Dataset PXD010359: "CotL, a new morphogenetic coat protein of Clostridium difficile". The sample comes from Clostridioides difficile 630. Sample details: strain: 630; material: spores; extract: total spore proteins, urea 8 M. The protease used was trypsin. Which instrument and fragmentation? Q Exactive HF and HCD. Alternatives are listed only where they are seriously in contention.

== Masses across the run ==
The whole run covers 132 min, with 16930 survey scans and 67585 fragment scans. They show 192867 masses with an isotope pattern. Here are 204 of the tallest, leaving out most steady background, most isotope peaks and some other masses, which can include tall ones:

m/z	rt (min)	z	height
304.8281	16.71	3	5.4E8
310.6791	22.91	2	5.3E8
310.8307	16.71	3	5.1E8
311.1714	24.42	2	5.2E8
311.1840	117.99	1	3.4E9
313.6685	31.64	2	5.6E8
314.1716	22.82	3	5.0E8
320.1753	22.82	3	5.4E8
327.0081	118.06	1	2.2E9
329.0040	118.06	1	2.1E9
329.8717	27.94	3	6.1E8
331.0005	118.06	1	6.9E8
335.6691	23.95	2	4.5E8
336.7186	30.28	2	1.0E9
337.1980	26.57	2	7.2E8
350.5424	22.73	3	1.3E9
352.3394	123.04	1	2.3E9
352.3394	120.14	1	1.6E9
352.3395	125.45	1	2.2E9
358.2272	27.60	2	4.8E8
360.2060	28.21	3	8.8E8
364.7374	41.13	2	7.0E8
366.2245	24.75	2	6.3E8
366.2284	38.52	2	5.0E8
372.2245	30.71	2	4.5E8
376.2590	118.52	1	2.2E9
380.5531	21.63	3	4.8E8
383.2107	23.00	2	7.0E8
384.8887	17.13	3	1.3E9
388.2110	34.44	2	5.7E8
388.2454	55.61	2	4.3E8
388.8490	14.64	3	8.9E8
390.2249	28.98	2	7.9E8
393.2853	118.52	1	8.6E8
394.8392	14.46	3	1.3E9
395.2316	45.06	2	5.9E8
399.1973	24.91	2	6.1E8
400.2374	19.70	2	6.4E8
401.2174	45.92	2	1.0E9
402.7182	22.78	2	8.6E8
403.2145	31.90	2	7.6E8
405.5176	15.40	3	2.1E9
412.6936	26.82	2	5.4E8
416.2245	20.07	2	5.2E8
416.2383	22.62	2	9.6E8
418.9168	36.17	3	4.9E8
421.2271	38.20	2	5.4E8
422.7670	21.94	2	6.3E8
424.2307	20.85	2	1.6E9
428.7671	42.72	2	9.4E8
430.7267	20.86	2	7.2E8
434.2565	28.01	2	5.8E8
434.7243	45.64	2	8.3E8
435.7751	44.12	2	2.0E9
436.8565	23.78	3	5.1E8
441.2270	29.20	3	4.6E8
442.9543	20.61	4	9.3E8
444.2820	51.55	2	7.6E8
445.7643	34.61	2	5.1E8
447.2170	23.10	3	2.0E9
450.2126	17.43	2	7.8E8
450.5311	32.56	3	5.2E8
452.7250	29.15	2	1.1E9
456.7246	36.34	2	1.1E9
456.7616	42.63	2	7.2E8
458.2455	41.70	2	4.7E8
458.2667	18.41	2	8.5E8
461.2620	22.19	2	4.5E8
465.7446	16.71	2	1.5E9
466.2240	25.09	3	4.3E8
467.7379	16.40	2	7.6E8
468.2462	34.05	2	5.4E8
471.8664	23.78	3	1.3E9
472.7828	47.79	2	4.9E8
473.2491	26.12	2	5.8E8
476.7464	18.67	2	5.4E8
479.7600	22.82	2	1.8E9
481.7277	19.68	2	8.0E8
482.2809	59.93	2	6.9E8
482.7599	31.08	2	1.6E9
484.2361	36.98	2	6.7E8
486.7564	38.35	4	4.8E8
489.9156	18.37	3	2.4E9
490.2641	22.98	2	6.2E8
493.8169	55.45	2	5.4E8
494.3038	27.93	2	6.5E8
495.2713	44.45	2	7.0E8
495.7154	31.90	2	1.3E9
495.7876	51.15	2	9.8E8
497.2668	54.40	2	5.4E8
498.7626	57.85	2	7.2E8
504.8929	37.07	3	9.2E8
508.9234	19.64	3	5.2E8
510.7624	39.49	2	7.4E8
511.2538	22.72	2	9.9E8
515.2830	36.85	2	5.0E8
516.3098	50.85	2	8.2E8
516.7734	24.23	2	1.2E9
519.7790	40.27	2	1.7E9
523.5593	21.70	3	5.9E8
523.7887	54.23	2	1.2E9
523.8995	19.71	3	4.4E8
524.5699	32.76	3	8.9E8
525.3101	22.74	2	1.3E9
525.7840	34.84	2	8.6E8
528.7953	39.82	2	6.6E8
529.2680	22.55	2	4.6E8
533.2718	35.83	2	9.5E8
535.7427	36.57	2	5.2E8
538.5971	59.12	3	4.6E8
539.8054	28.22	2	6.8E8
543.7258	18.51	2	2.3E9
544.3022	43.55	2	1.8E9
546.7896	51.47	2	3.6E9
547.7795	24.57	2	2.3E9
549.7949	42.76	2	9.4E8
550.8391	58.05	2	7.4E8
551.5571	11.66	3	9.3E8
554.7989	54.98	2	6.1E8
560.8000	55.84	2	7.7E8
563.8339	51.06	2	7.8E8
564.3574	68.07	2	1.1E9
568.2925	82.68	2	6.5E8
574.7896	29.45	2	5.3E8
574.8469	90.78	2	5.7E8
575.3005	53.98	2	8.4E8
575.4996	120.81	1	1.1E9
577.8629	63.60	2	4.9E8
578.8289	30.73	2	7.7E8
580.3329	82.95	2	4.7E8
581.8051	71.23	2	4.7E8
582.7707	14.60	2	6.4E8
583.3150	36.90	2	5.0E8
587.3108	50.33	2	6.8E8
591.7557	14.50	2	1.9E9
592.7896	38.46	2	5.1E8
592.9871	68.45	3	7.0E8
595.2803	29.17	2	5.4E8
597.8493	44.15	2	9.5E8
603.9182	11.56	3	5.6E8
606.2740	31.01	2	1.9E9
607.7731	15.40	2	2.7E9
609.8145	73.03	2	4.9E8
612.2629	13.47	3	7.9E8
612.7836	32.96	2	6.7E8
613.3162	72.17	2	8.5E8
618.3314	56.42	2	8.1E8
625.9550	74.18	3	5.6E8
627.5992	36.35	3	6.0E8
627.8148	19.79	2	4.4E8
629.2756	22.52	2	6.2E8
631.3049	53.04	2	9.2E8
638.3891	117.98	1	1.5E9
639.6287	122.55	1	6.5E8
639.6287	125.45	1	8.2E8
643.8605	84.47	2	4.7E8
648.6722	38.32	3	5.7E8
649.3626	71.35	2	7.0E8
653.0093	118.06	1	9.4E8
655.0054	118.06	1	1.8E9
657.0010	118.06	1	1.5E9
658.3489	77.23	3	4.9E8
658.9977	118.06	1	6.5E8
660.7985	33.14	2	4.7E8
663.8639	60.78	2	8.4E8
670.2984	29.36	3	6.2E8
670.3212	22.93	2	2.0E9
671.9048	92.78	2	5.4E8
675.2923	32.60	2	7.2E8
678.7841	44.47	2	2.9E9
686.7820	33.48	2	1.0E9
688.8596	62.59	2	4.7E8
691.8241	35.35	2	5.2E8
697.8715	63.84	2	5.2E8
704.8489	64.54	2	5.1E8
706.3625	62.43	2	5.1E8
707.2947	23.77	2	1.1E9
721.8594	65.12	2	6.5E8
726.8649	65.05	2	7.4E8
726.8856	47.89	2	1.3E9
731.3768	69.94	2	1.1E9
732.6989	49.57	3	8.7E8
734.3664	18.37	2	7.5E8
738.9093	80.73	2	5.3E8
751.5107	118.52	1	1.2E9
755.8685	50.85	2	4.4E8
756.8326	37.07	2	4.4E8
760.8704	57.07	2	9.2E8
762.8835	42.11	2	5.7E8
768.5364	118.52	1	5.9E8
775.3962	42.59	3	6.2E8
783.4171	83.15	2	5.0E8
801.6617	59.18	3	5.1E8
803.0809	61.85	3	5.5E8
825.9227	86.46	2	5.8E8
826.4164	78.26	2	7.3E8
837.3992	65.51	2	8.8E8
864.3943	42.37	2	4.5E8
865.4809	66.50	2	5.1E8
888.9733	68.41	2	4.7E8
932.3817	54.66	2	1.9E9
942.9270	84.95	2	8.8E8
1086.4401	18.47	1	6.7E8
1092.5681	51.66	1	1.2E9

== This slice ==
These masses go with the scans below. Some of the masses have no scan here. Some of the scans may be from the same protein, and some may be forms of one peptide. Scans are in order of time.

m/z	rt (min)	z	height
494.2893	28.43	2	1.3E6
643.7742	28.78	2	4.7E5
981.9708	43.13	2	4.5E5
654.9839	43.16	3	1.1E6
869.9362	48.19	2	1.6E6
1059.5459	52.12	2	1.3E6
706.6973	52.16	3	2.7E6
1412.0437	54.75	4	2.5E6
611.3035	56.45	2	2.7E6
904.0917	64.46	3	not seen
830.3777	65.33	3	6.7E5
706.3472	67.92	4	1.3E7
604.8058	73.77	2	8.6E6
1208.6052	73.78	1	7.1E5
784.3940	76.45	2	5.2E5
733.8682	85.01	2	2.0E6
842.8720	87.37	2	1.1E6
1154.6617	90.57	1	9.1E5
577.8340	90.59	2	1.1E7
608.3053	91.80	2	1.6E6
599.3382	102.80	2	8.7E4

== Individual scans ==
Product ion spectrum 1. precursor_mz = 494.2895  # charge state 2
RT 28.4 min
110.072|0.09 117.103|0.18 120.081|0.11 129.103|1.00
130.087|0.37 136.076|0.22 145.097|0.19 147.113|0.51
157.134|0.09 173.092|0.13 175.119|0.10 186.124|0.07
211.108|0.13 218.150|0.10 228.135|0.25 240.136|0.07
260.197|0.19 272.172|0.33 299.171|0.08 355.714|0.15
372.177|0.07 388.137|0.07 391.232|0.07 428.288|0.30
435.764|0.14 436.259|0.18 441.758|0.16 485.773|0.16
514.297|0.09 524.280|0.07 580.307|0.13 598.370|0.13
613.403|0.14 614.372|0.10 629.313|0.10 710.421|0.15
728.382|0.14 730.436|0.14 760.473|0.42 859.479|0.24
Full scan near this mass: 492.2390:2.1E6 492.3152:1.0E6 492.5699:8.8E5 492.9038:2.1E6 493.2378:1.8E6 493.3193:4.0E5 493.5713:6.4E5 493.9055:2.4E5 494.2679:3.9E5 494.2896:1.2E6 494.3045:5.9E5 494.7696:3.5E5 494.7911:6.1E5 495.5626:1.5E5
Hits:
  KEEELVLK: fairly confident
Protein: histidine kinase (eutW, Q187M1)
Ions assigned: 147.11 [y_1], 260.20 [y_2], 730.44 [y_6], 859.48 [y_7], 629.31 [b_5], 728.38 [b_6], 129.10 [y_1-H2O], 130.09 [y_1-NH3], 240.14 [b_2-H2O], 485.77 [precursor-NH3^2], 372.18 [internal-EEL], 388.14 [internal-EEE]

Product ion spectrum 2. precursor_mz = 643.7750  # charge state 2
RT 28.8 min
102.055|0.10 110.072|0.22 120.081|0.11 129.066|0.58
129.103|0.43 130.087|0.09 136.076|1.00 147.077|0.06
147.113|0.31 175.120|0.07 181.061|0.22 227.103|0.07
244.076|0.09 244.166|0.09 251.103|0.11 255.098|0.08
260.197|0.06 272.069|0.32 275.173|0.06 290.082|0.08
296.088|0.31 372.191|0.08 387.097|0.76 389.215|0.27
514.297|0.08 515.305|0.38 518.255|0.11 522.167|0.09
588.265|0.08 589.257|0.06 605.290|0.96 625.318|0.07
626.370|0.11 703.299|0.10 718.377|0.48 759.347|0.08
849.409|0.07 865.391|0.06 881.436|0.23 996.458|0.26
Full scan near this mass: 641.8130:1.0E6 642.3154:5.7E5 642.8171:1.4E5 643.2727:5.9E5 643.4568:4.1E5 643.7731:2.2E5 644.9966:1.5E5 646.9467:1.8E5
Hits:
  EC[Carbamidomethyl]DYLSENGAK with an M+1 precursor: confident
Protein: Hydrolase, HAD superfamily, subfamily IA (CD630_25730, Q182R1)
Ions assigned: 147.11 [y_1], 275.17 [y_3], 389.22 [y_4], 518.26 [y_5], 605.29 [y_6], 718.38 [y_7], 881.44 [y_8], 996.46 [y_9], 290.08 [b_2], 129.10 [y_1-H2O], 130.09 [y_1-NH3], 372.19 [y_4-NH3], 588.27 [y_6-NH3], 272.07 [b_2-H2O], 387.10 [b_3-H2O], 102.06 [a_1], 129.07 [internal-GA], 136.08 [imm Y]

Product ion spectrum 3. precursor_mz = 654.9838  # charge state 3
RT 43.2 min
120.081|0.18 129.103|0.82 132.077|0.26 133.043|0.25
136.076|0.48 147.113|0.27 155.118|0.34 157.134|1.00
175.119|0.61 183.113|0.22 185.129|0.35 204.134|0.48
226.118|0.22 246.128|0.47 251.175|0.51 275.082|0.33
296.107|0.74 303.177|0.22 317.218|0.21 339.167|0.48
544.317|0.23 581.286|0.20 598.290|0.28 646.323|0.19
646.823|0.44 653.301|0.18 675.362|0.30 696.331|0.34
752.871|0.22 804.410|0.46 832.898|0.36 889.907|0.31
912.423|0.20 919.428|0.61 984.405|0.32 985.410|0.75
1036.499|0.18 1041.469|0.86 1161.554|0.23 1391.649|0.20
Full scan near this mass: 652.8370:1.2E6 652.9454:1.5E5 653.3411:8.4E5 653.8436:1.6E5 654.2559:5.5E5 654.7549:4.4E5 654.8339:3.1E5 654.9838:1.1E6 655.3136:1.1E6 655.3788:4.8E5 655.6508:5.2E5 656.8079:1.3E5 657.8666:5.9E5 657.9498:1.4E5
Hits:
  ALNC[Carbamidomethyl]LTENKDEMQIQR: confident
Protein: DNA repair protein RecN (recN, Q18B72)
Ions assigned: 175.12 [y_1], 303.18 [y_2], 544.32 [y_4], 675.36 [y_5], 804.41 [y_6], 919.43 [y_7], 1161.55 [y_9], 581.29 [y_9^2], 1391.65 [y_11], 696.33 [y_11^2], 752.87 [y_12^2], 832.90 [y_13^2], 889.91 [y_14^2], 185.13 [b_2], 157.13 [a_2], 133.04 [imm C(cam)]

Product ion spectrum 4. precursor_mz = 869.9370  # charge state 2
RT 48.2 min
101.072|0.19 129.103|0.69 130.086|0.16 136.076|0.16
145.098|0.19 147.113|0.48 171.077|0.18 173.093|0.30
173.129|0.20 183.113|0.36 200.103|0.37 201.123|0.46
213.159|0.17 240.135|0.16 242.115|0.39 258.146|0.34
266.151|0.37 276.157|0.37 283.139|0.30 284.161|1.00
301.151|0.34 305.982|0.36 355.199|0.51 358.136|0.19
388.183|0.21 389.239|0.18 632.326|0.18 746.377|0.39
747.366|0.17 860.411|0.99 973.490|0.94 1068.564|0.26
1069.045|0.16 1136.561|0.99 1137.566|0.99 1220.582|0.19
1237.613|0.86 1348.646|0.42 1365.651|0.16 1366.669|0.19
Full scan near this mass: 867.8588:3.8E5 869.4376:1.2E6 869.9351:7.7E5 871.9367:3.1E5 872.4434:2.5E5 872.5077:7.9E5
Hits:
  ISTAQTYLNNNEIEK with an M+1 precursor: confident
Protein: histidine kinase (eutW, Q187M1)
Ions assigned: 147.11 [y_1], 276.16 [y_2], 389.24 [y_3], 632.33 [y_5], 746.38 [y_6], 860.41 [y_7], 973.49 [y_8], 1136.56 [y_9], 1237.61 [y_10], 1365.65 [y_11], 201.12 [b_2], 1220.58 [b_11], 129.10 [y_1-H2O], 130.09 [y_1-NH3], 258.15 [y_2-H2O], 1348.65 [y_11-NH3], 183.11 [b_2-H2O], 284.16 [b_3-H2O], 355.20 [b_4-H2O], 747.37 [b_7-H2O], 173.13 [a_2], 145.10 [internal-TA-CO], 173.09 [internal-TA], 200.10 [internal-AQ], 283.14 [internal-TAQ-H2O], 301.15 [internal-TAQ], 358.14 [internal-NNE], 388.18 [internal-STAQ], 101.07 [imm Q], 136.08 [imm Y], 1137.57 [y_9 M+1]

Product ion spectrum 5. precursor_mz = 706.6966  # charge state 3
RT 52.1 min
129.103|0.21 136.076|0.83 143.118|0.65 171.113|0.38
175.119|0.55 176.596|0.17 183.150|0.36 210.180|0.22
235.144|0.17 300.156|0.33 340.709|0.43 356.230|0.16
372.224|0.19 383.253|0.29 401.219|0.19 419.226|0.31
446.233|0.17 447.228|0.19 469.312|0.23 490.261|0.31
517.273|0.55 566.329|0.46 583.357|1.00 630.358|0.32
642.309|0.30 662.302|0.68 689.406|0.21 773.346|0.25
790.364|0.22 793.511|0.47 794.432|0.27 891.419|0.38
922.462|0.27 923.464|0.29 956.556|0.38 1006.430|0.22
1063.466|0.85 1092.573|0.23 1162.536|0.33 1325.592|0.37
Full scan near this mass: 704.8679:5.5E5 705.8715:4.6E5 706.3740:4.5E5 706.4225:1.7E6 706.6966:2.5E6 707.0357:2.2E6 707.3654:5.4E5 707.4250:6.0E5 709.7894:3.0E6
Hits:
  NKLINPIYVGDTQGDANSAK: confident
Protein: Hydrolase, HAD superfamily, subfamily IA (CD630_25730, Q182R1)
Ions assigned: 419.23 [y_4], 490.26 [y_5], 662.30 [y_7], 790.36 [y_8], 891.42 [y_9], 1006.43 [y_10], 1063.47 [y_11], 1162.54 [y_12], 1325.59 [y_13], 356.23 [b_3], 469.31 [b_4], 583.36 [b_5], 340.71 [b_6^2], 956.56 [b_8], 129.10 [y_1-H2O], 401.22 [y_4-H2O], 773.35 [y_8-NH3], 566.33 [b_5-NH3], 136.08 [imm Y]

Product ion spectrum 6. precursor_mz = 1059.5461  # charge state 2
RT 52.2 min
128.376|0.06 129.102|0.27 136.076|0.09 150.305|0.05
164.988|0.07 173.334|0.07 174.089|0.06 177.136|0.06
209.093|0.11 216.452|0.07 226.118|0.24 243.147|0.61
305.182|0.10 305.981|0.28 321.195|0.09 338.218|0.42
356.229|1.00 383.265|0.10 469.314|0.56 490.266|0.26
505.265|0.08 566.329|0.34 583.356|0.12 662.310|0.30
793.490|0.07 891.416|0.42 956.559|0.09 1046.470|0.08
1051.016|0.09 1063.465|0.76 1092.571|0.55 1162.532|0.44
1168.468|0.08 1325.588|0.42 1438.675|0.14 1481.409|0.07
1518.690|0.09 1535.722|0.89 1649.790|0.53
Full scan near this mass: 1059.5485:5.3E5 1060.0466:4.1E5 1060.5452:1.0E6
The same neutral mass as scan 5, at another charge and at about the same time. Shared peaks include that scan's b_5, b_8, y_5, y_7, y_9, y_11, y_12 and y_13.
Hits:
  NKLINPIYVGDTQGDANSAK: confident
Protein: Hydrolase, HAD superfamily, subfamily IA (CD630_25730, Q182R1)
Ions assigned: 305.18 [y_3], 490.27 [y_5], 662.31 [y_7], 891.42 [y_9], 1063.47 [y_11], 1162.53 [y_12], 1325.59 [y_13], 1438.68 [y_14], 1535.72 [y_15], 1649.79 [y_16], 243.15 [b_2], 356.23 [b_3], 469.31 [b_4], 583.36 [b_5], 793.49 [b_7], 956.56 [b_8], 129.10 [y_1-H2O], 1518.69 [y_15-NH3], 226.12 [b_2-NH3], 338.22 [b_3-H2O], 566.33 [b_5-NH3], 1051.02 [precursor-NH3^2], 136.08 [imm Y]

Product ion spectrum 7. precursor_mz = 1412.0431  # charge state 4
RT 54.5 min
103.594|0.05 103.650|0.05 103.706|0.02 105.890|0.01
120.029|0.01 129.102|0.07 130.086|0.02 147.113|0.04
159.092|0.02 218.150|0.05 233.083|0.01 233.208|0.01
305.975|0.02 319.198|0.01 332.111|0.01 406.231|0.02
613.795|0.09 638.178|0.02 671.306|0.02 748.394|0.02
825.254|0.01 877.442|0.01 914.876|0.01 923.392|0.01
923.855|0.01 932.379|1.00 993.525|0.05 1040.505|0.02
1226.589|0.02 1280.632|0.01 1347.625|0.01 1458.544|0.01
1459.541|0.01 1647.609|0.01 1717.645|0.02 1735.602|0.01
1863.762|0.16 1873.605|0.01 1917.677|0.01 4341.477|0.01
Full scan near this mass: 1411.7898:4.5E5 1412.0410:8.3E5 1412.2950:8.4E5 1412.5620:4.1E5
Hits: unassigned

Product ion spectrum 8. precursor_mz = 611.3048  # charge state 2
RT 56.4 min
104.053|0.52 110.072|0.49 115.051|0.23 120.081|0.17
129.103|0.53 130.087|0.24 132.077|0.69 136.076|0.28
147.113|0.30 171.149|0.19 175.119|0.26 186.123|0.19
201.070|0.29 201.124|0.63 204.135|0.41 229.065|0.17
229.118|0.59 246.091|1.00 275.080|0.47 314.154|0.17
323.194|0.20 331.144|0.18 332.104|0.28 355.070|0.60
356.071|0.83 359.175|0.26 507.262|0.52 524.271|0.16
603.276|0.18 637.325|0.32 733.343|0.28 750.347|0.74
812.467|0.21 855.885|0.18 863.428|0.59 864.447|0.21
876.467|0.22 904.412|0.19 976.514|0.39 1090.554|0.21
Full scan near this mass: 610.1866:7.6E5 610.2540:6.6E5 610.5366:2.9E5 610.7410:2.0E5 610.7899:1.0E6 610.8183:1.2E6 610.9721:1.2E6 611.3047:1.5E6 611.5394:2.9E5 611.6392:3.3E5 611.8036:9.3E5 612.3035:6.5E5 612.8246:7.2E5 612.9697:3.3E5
Hits:
  MNLLNEC[Carbamidomethyl]SLK: confident
Protein: Hydrolase, HAD superfamily, subfamily IA (CD630_25730, Q182R1)
Ions assigned: 147.11 [y_1], 507.26 [y_4], 750.35 [y_6], 863.43 [y_7], 976.51 [y_8], 1090.55 [y_9], 246.09 [b_2], 359.18 [b_3], 129.10 [y_1-H2O], 130.09 [y_1-NH3], 229.07 [b_2-NH3], 104.05 [imm M]

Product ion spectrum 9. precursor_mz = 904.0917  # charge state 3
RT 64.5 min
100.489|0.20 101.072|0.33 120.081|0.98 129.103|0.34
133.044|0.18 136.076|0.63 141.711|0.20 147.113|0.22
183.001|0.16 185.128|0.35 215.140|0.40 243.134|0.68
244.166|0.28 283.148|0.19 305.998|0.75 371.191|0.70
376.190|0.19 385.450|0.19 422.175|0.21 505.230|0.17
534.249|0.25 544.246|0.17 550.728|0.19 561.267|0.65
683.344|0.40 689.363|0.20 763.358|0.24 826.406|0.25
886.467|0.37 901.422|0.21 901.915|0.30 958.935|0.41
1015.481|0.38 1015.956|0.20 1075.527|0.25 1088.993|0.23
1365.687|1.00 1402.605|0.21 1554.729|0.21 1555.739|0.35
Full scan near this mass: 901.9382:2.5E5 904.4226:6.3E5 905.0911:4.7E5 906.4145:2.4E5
Hits:
  LEQYFIDFEC[Carbamidomethyl]PGNTGLHKGENNK: confident
Protein: Hydrolase, HAD superfamily, subfamily IA (CD630_25730, Q182R1)
Ions assigned: 147.11 [y_1], 561.27 [y_5], 689.36 [y_6], 826.41 [y_7], 1365.69 [y_13], 683.34 [y_13^2], 763.36 [y_14^2], 901.42 [y_16^2], 958.94 [y_17^2], 1015.48 [y_18^2], 1088.99 [y_19^2], 243.13 [b_2], 371.19 [b_3], 534.25 [b_4], 129.10 [y_1-H2O], 544.25 [y_5-NH3], 215.14 [a_2], 505.23 [internal-IDFE], 101.07 [imm Q], 120.08 [imm F], 133.04 [imm C(cam)], 136.08 [imm Y]

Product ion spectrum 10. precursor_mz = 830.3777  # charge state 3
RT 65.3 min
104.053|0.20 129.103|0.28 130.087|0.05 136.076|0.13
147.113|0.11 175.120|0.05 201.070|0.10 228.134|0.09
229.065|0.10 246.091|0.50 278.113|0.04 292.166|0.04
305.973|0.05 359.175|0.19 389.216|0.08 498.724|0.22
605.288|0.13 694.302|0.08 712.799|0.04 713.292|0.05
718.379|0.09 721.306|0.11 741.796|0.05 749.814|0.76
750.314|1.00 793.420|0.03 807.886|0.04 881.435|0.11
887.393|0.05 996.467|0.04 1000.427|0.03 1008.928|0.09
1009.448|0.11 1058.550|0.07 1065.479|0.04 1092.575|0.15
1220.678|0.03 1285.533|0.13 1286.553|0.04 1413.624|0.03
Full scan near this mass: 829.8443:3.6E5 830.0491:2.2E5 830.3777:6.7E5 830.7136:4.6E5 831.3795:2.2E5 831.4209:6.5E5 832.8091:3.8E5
Hits:
  MNLLNEC[Carbamidomethyl]SLKEC[Carbamidomethyl]DYLSENGAK with an M+1 precursor: fairly confident
Ions assigned: 147.11 [y_1], 389.22 [y_4], 605.29 [y_6], 718.38 [y_7], 881.44 [y_8], 996.47 [y_9], 1285.53 [y_11], 1413.62 [y_12], 887.39 [y_15^2], 1008.93 [y_17^2], 1065.48 [y_18^2], 246.09 [b_2], 359.18 [b_3], 129.10 [y_1-H2O], 130.09 [y_1-NH3], 1000.43 [y_17-NH3^2], 229.07 [b_2-NH3], 104.05 [imm M], 136.08 [imm Y]

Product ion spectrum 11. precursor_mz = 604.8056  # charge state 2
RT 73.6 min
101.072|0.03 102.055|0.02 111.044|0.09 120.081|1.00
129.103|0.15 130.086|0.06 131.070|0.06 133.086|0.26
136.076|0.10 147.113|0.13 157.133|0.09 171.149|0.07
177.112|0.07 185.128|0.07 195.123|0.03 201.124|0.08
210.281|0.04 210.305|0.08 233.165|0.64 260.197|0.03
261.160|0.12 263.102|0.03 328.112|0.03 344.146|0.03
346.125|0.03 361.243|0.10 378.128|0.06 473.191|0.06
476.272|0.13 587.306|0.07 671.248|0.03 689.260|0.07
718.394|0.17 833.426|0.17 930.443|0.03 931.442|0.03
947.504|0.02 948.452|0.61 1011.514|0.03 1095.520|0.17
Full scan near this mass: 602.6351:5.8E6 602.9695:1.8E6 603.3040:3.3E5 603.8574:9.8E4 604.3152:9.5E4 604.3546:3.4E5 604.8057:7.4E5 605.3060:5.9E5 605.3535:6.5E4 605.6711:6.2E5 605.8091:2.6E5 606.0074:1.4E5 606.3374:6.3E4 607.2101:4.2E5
Hits:
  LFDDIEDTLK: confident
Protein: Hydrolase, HAD superfamily, subfamily IA (CD630_25730, Q182R1)
Ions assigned: 147.11 [y_1], 260.20 [y_2], 361.24 [y_3], 476.27 [y_4], 718.39 [y_6], 833.43 [y_7], 948.45 [y_8], 1095.52 [y_9], 261.16 [b_2], 129.10 [y_1-H2O], 130.09 [y_1-NH3], 587.31 [y_5-H2O], 930.44 [y_8-H2O], 233.17 [a_2], 263.10 [internal-FD], 328.11 [internal-EDT-H2O], 344.15 [internal-DDI], 346.13 [internal-EDT], 378.13 [internal-FDD], 473.19 [internal-DDIE], 102.06 [imm E], 120.08 [imm F], 931.44 [y_8-H2O M+1]

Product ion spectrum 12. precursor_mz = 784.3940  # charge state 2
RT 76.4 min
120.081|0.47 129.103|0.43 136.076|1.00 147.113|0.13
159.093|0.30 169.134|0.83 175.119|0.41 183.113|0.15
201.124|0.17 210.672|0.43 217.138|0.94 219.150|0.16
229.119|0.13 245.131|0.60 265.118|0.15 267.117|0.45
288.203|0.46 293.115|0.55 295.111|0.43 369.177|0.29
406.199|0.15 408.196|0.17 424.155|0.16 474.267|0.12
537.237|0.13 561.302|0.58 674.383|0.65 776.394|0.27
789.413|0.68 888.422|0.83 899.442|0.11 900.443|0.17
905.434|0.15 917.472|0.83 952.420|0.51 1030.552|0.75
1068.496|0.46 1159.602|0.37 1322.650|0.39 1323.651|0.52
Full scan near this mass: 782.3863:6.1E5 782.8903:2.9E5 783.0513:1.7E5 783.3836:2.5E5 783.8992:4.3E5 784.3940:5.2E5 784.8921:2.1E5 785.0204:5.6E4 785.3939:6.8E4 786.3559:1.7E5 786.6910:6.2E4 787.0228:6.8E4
Hits:
  IMYELQDISGEIR with an M+1 precursor: confident
Protein: DNA repair protein RecN (recN, Q18B72)
Ions assigned: 175.12 [y_1], 288.20 [y_2], 474.27 [y_4], 561.30 [y_5], 674.38 [y_6], 789.41 [y_7], 917.47 [y_8], 1030.55 [y_9], 1159.60 [y_10], 1322.65 [y_11], 245.13 [b_2], 408.20 [b_3], 537.24 [b_4], 900.44 [y_8-NH3], 217.14 [a_2], 183.11 [internal-IS-H2O], 201.12 [internal-IS], 229.12 [internal-DI], 265.12 [internal-YE-CO], 267.12 [internal-MY-CO], 293.12 [internal-YE], 295.11 [internal-MY], 406.20 [internal-YEL], 424.16 [internal-MYE], 136.08 [imm Y], 1323.65 [y_11 M+1]

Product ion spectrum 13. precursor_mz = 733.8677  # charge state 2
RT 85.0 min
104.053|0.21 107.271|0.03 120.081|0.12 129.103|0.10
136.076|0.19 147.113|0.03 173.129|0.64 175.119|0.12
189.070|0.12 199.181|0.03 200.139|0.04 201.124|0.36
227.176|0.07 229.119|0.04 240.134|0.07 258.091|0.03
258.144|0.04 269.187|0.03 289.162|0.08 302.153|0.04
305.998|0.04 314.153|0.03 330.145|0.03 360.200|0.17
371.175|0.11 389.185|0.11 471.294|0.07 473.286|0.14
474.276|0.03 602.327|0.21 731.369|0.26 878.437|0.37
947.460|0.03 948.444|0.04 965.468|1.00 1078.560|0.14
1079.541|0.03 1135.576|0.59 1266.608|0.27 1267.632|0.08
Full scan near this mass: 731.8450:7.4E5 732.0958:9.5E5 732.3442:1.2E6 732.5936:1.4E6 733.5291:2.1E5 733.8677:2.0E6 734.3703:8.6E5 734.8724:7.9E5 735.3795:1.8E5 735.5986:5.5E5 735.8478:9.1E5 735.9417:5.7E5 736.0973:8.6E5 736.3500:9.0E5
Hits:
  SLMGLSFEEIANR: confident
Protein: Hydrolase, HAD superfamily, subfamily IA (CD630_25730, Q182R1)
Ions assigned: 175.12 [y_1], 289.16 [y_2], 360.20 [y_3], 473.29 [y_4], 602.33 [y_5], 731.37 [y_6], 878.44 [y_7], 965.47 [y_8], 1078.56 [y_9], 1135.58 [y_10], 1266.61 [y_11], 201.12 [b_2], 389.19 [b_4], 947.46 [y_8-H2O], 948.44 [y_8-NH3], 314.15 [b_3-H2O], 371.18 [b_4-H2O], 173.13 [a_2], 189.07 [internal-MG], 240.13 [internal-GLS-H2O], 258.14 [internal-GLS], 302.15 [internal-LMG], 104.05 [imm M], 120.08 [imm F]

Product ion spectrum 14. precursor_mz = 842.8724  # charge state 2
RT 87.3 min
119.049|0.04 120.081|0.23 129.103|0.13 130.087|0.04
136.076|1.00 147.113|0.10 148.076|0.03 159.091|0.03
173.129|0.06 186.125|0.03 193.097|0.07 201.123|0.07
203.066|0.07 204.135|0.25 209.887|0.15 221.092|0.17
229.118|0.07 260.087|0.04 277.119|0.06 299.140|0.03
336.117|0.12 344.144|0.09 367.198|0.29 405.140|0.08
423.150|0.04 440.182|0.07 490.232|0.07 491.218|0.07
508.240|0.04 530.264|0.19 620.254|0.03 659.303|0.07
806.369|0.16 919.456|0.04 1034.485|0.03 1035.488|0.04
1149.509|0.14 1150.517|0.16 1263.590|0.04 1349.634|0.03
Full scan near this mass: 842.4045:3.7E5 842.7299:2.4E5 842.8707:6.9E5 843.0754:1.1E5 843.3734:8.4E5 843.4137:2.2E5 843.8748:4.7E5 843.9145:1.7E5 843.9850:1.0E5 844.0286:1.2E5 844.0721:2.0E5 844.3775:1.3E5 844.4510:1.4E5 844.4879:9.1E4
Hits:
  YGDSIDDIFEYYGK: confident
Protein: DNA repair protein RecN (recN, Q18B72)
Ions assigned: 147.11 [y_1], 204.14 [y_2], 367.20 [y_3], 530.26 [y_4], 659.30 [y_5], 806.37 [y_6], 919.46 [y_7], 1034.49 [y_8], 1149.51 [y_9], 1349.63 [y_11], 221.09 [b_2], 336.12 [b_3], 423.15 [b_4], 129.10 [y_1-H2O], 130.09 [y_1-NH3], 186.13 [y_2-H2O], 405.14 [b_4-H2O], 193.10 [a_2], 173.13 [internal-SI-CO], 201.12 [internal-SI], 203.07 [internal-DS], 229.12 [internal-ID], 260.09 [internal-GDS], 277.12 [internal-FE], 344.14 [internal-IDD], 440.18 [internal-FEY], 120.08 [imm F], 136.08 [imm Y], 1150.52 [y_9 M+1]

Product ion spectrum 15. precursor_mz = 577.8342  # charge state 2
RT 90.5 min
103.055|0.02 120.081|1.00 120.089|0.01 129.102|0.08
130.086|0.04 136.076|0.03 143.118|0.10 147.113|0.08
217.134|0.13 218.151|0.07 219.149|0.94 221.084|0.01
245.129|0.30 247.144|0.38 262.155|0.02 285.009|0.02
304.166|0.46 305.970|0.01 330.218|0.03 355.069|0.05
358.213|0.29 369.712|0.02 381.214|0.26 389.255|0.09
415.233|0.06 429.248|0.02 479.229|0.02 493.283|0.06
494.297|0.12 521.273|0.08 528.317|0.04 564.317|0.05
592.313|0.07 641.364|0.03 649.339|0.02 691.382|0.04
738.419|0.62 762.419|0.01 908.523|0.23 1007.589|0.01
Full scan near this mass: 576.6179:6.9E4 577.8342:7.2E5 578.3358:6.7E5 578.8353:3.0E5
Hits:
  FVGIPFIYAK: confident
Protein: Hydrolase, HAD superfamily, subfamily IA (CD630_25730, Q182R1)
Ions assigned: 147.11 [y_1], 218.15 [y_2], 381.21 [y_3], 494.30 [y_4], 641.36 [y_5], 738.42 [y_6], 369.71 [y_6^2], 908.52 [y_8], 1007.59 [y_9], 247.14 [b_2], 304.17 [b_3], 129.10 [y_1-H2O], 130.09 [y_1-NH3], 219.15 [a_2], 217.13 [internal-PF-CO], 245.13 [internal-PF], 358.21 [internal-IPF], 415.23 [internal-GIPF], 521.27 [internal-PFIY], 592.31 [internal-PFIYA], 120.08 [imm F], 136.08 [imm Y]

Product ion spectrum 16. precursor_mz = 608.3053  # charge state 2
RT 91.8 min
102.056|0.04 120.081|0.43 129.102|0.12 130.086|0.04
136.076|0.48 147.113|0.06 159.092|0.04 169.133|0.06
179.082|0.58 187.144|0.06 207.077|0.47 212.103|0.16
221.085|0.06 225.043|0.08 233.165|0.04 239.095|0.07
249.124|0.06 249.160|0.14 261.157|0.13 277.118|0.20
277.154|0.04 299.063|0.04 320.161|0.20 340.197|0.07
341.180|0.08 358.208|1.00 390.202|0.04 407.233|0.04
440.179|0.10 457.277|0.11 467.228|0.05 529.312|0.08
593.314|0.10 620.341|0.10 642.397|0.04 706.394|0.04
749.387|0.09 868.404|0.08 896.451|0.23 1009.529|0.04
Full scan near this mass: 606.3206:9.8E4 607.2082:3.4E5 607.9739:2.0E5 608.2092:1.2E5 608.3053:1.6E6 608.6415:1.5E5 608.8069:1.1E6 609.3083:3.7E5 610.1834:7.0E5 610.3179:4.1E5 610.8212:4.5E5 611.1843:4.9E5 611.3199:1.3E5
Hits: not identified

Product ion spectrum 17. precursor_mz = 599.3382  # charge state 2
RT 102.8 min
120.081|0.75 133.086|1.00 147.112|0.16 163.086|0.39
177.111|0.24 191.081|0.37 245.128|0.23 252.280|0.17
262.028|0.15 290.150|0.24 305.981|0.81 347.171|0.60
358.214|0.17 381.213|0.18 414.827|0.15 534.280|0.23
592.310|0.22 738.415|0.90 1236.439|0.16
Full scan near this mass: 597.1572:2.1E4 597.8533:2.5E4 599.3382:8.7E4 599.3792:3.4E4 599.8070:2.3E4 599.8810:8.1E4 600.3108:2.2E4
Compared with scan 15, this peptide measures about 43.01 Da heavier. Shared peaks include scan 15's y_1, y_3 and y_6. Shifted by that mass: that scan's b_2 to 290.15, b_3 to 347.17.
Hits:
  [Carbamyl]-FVGIPFIYAK: fairly confident
Protein: Hydrolase, HAD superfamily, subfamily IA (CD630_25730, Q182R1)
Ions assigned: 147.11 [y_1], 381.21 [y_3], 738.42 [y_6], 191.08 [b_1], 290.15 [b_2], 347.17 [b_3], 163.09 [a_1], 245.13 [internal-PF], 358.21 [internal-IPF], 592.31 [internal-PFIYA], 120.08 [imm F]

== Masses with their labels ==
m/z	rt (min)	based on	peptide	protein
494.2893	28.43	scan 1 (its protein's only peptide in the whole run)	KEEELVLK	eutW (rests on one peptide)
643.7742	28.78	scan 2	EC[Carbamidomethyl]DYLSENGAK with an M+1 precursor	Hydrolase, HAD superfamily, subfamily IA (Q182R1)
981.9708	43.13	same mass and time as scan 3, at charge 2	ALNC[Carbamidomethyl]LTENKDEMQIQR	recN
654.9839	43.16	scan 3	ALNC[Carbamidomethyl]LTENKDEMQIQR	recN
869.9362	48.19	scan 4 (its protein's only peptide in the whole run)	ISTAQTYLNNNEIEK with an M+1 precursor	eutW (rests on one peptide)
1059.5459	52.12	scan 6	NKLINPIYVGDTQGDANSAK	Hydrolase, HAD superfamily, subfamily IA (Q182R1)
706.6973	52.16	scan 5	NKLINPIYVGDTQGDANSAK	Hydrolase, HAD superfamily, subfamily IA (Q182R1)
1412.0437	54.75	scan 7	unknown	-
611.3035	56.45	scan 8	MNLLNEC[Carbamidomethyl]SLK	Hydrolase, HAD superfamily, subfamily IA (Q182R1)
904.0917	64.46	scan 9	LEQYFIDFEC[Carbamidomethyl]PGNTGLHKGENNK	Hydrolase, HAD superfamily, subfamily IA (Q182R1)
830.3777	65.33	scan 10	MNLLNEC[Carbamidomethyl]SLKEC[Carbamidomethyl]DYLSENGAK with an M+1 precursor	-
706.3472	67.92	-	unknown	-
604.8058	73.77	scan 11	LFDDIEDTLK	Hydrolase, HAD superfamily, subfamily IA (Q182R1)
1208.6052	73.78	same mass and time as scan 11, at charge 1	LFDDIEDTLK	Hydrolase, HAD superfamily, subfamily IA (Q182R1)
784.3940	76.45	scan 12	IMYELQDISGEIR with an M+1 precursor	recN
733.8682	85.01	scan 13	SLMGLSFEEIANR	Hydrolase, HAD superfamily, subfamily IA (Q182R1)
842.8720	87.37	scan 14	YGDSIDDIFEYYGK	recN
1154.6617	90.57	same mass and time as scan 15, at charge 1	FVGIPFIYAK	Hydrolase, HAD superfamily, subfamily IA (Q182R1)
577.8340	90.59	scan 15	FVGIPFIYAK	Hydrolase, HAD superfamily, subfamily IA (Q182R1)
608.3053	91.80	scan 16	unknown	-
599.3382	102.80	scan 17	[Carbamyl]-FVGIPFIYAK	Hydrolase, HAD superfamily, subfamily IA (Q182R1)

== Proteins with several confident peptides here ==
- Scans 1 and 4: 2 peptides of histidine kinase (eutW, Q187M1). These scans cover residues 8-22 and 263-270 of its 469 residues.
- Scans 2, 5, 6, 8, 9, 11, 13, 15 and 17: 7 peptides of Hydrolase, HAD superfamily, subfamily IA (CD630_25730, Q182R1). These scans cover residues 45-57, 68-98, 126-148 and 154-183 of its 209 residues.
- Scans 3, 12 and 14: 3 peptides of DNA repair protein RecN (recN, Q18B72). These scans cover residues 175-190, 277-289 and 319-332 of its 559 residues.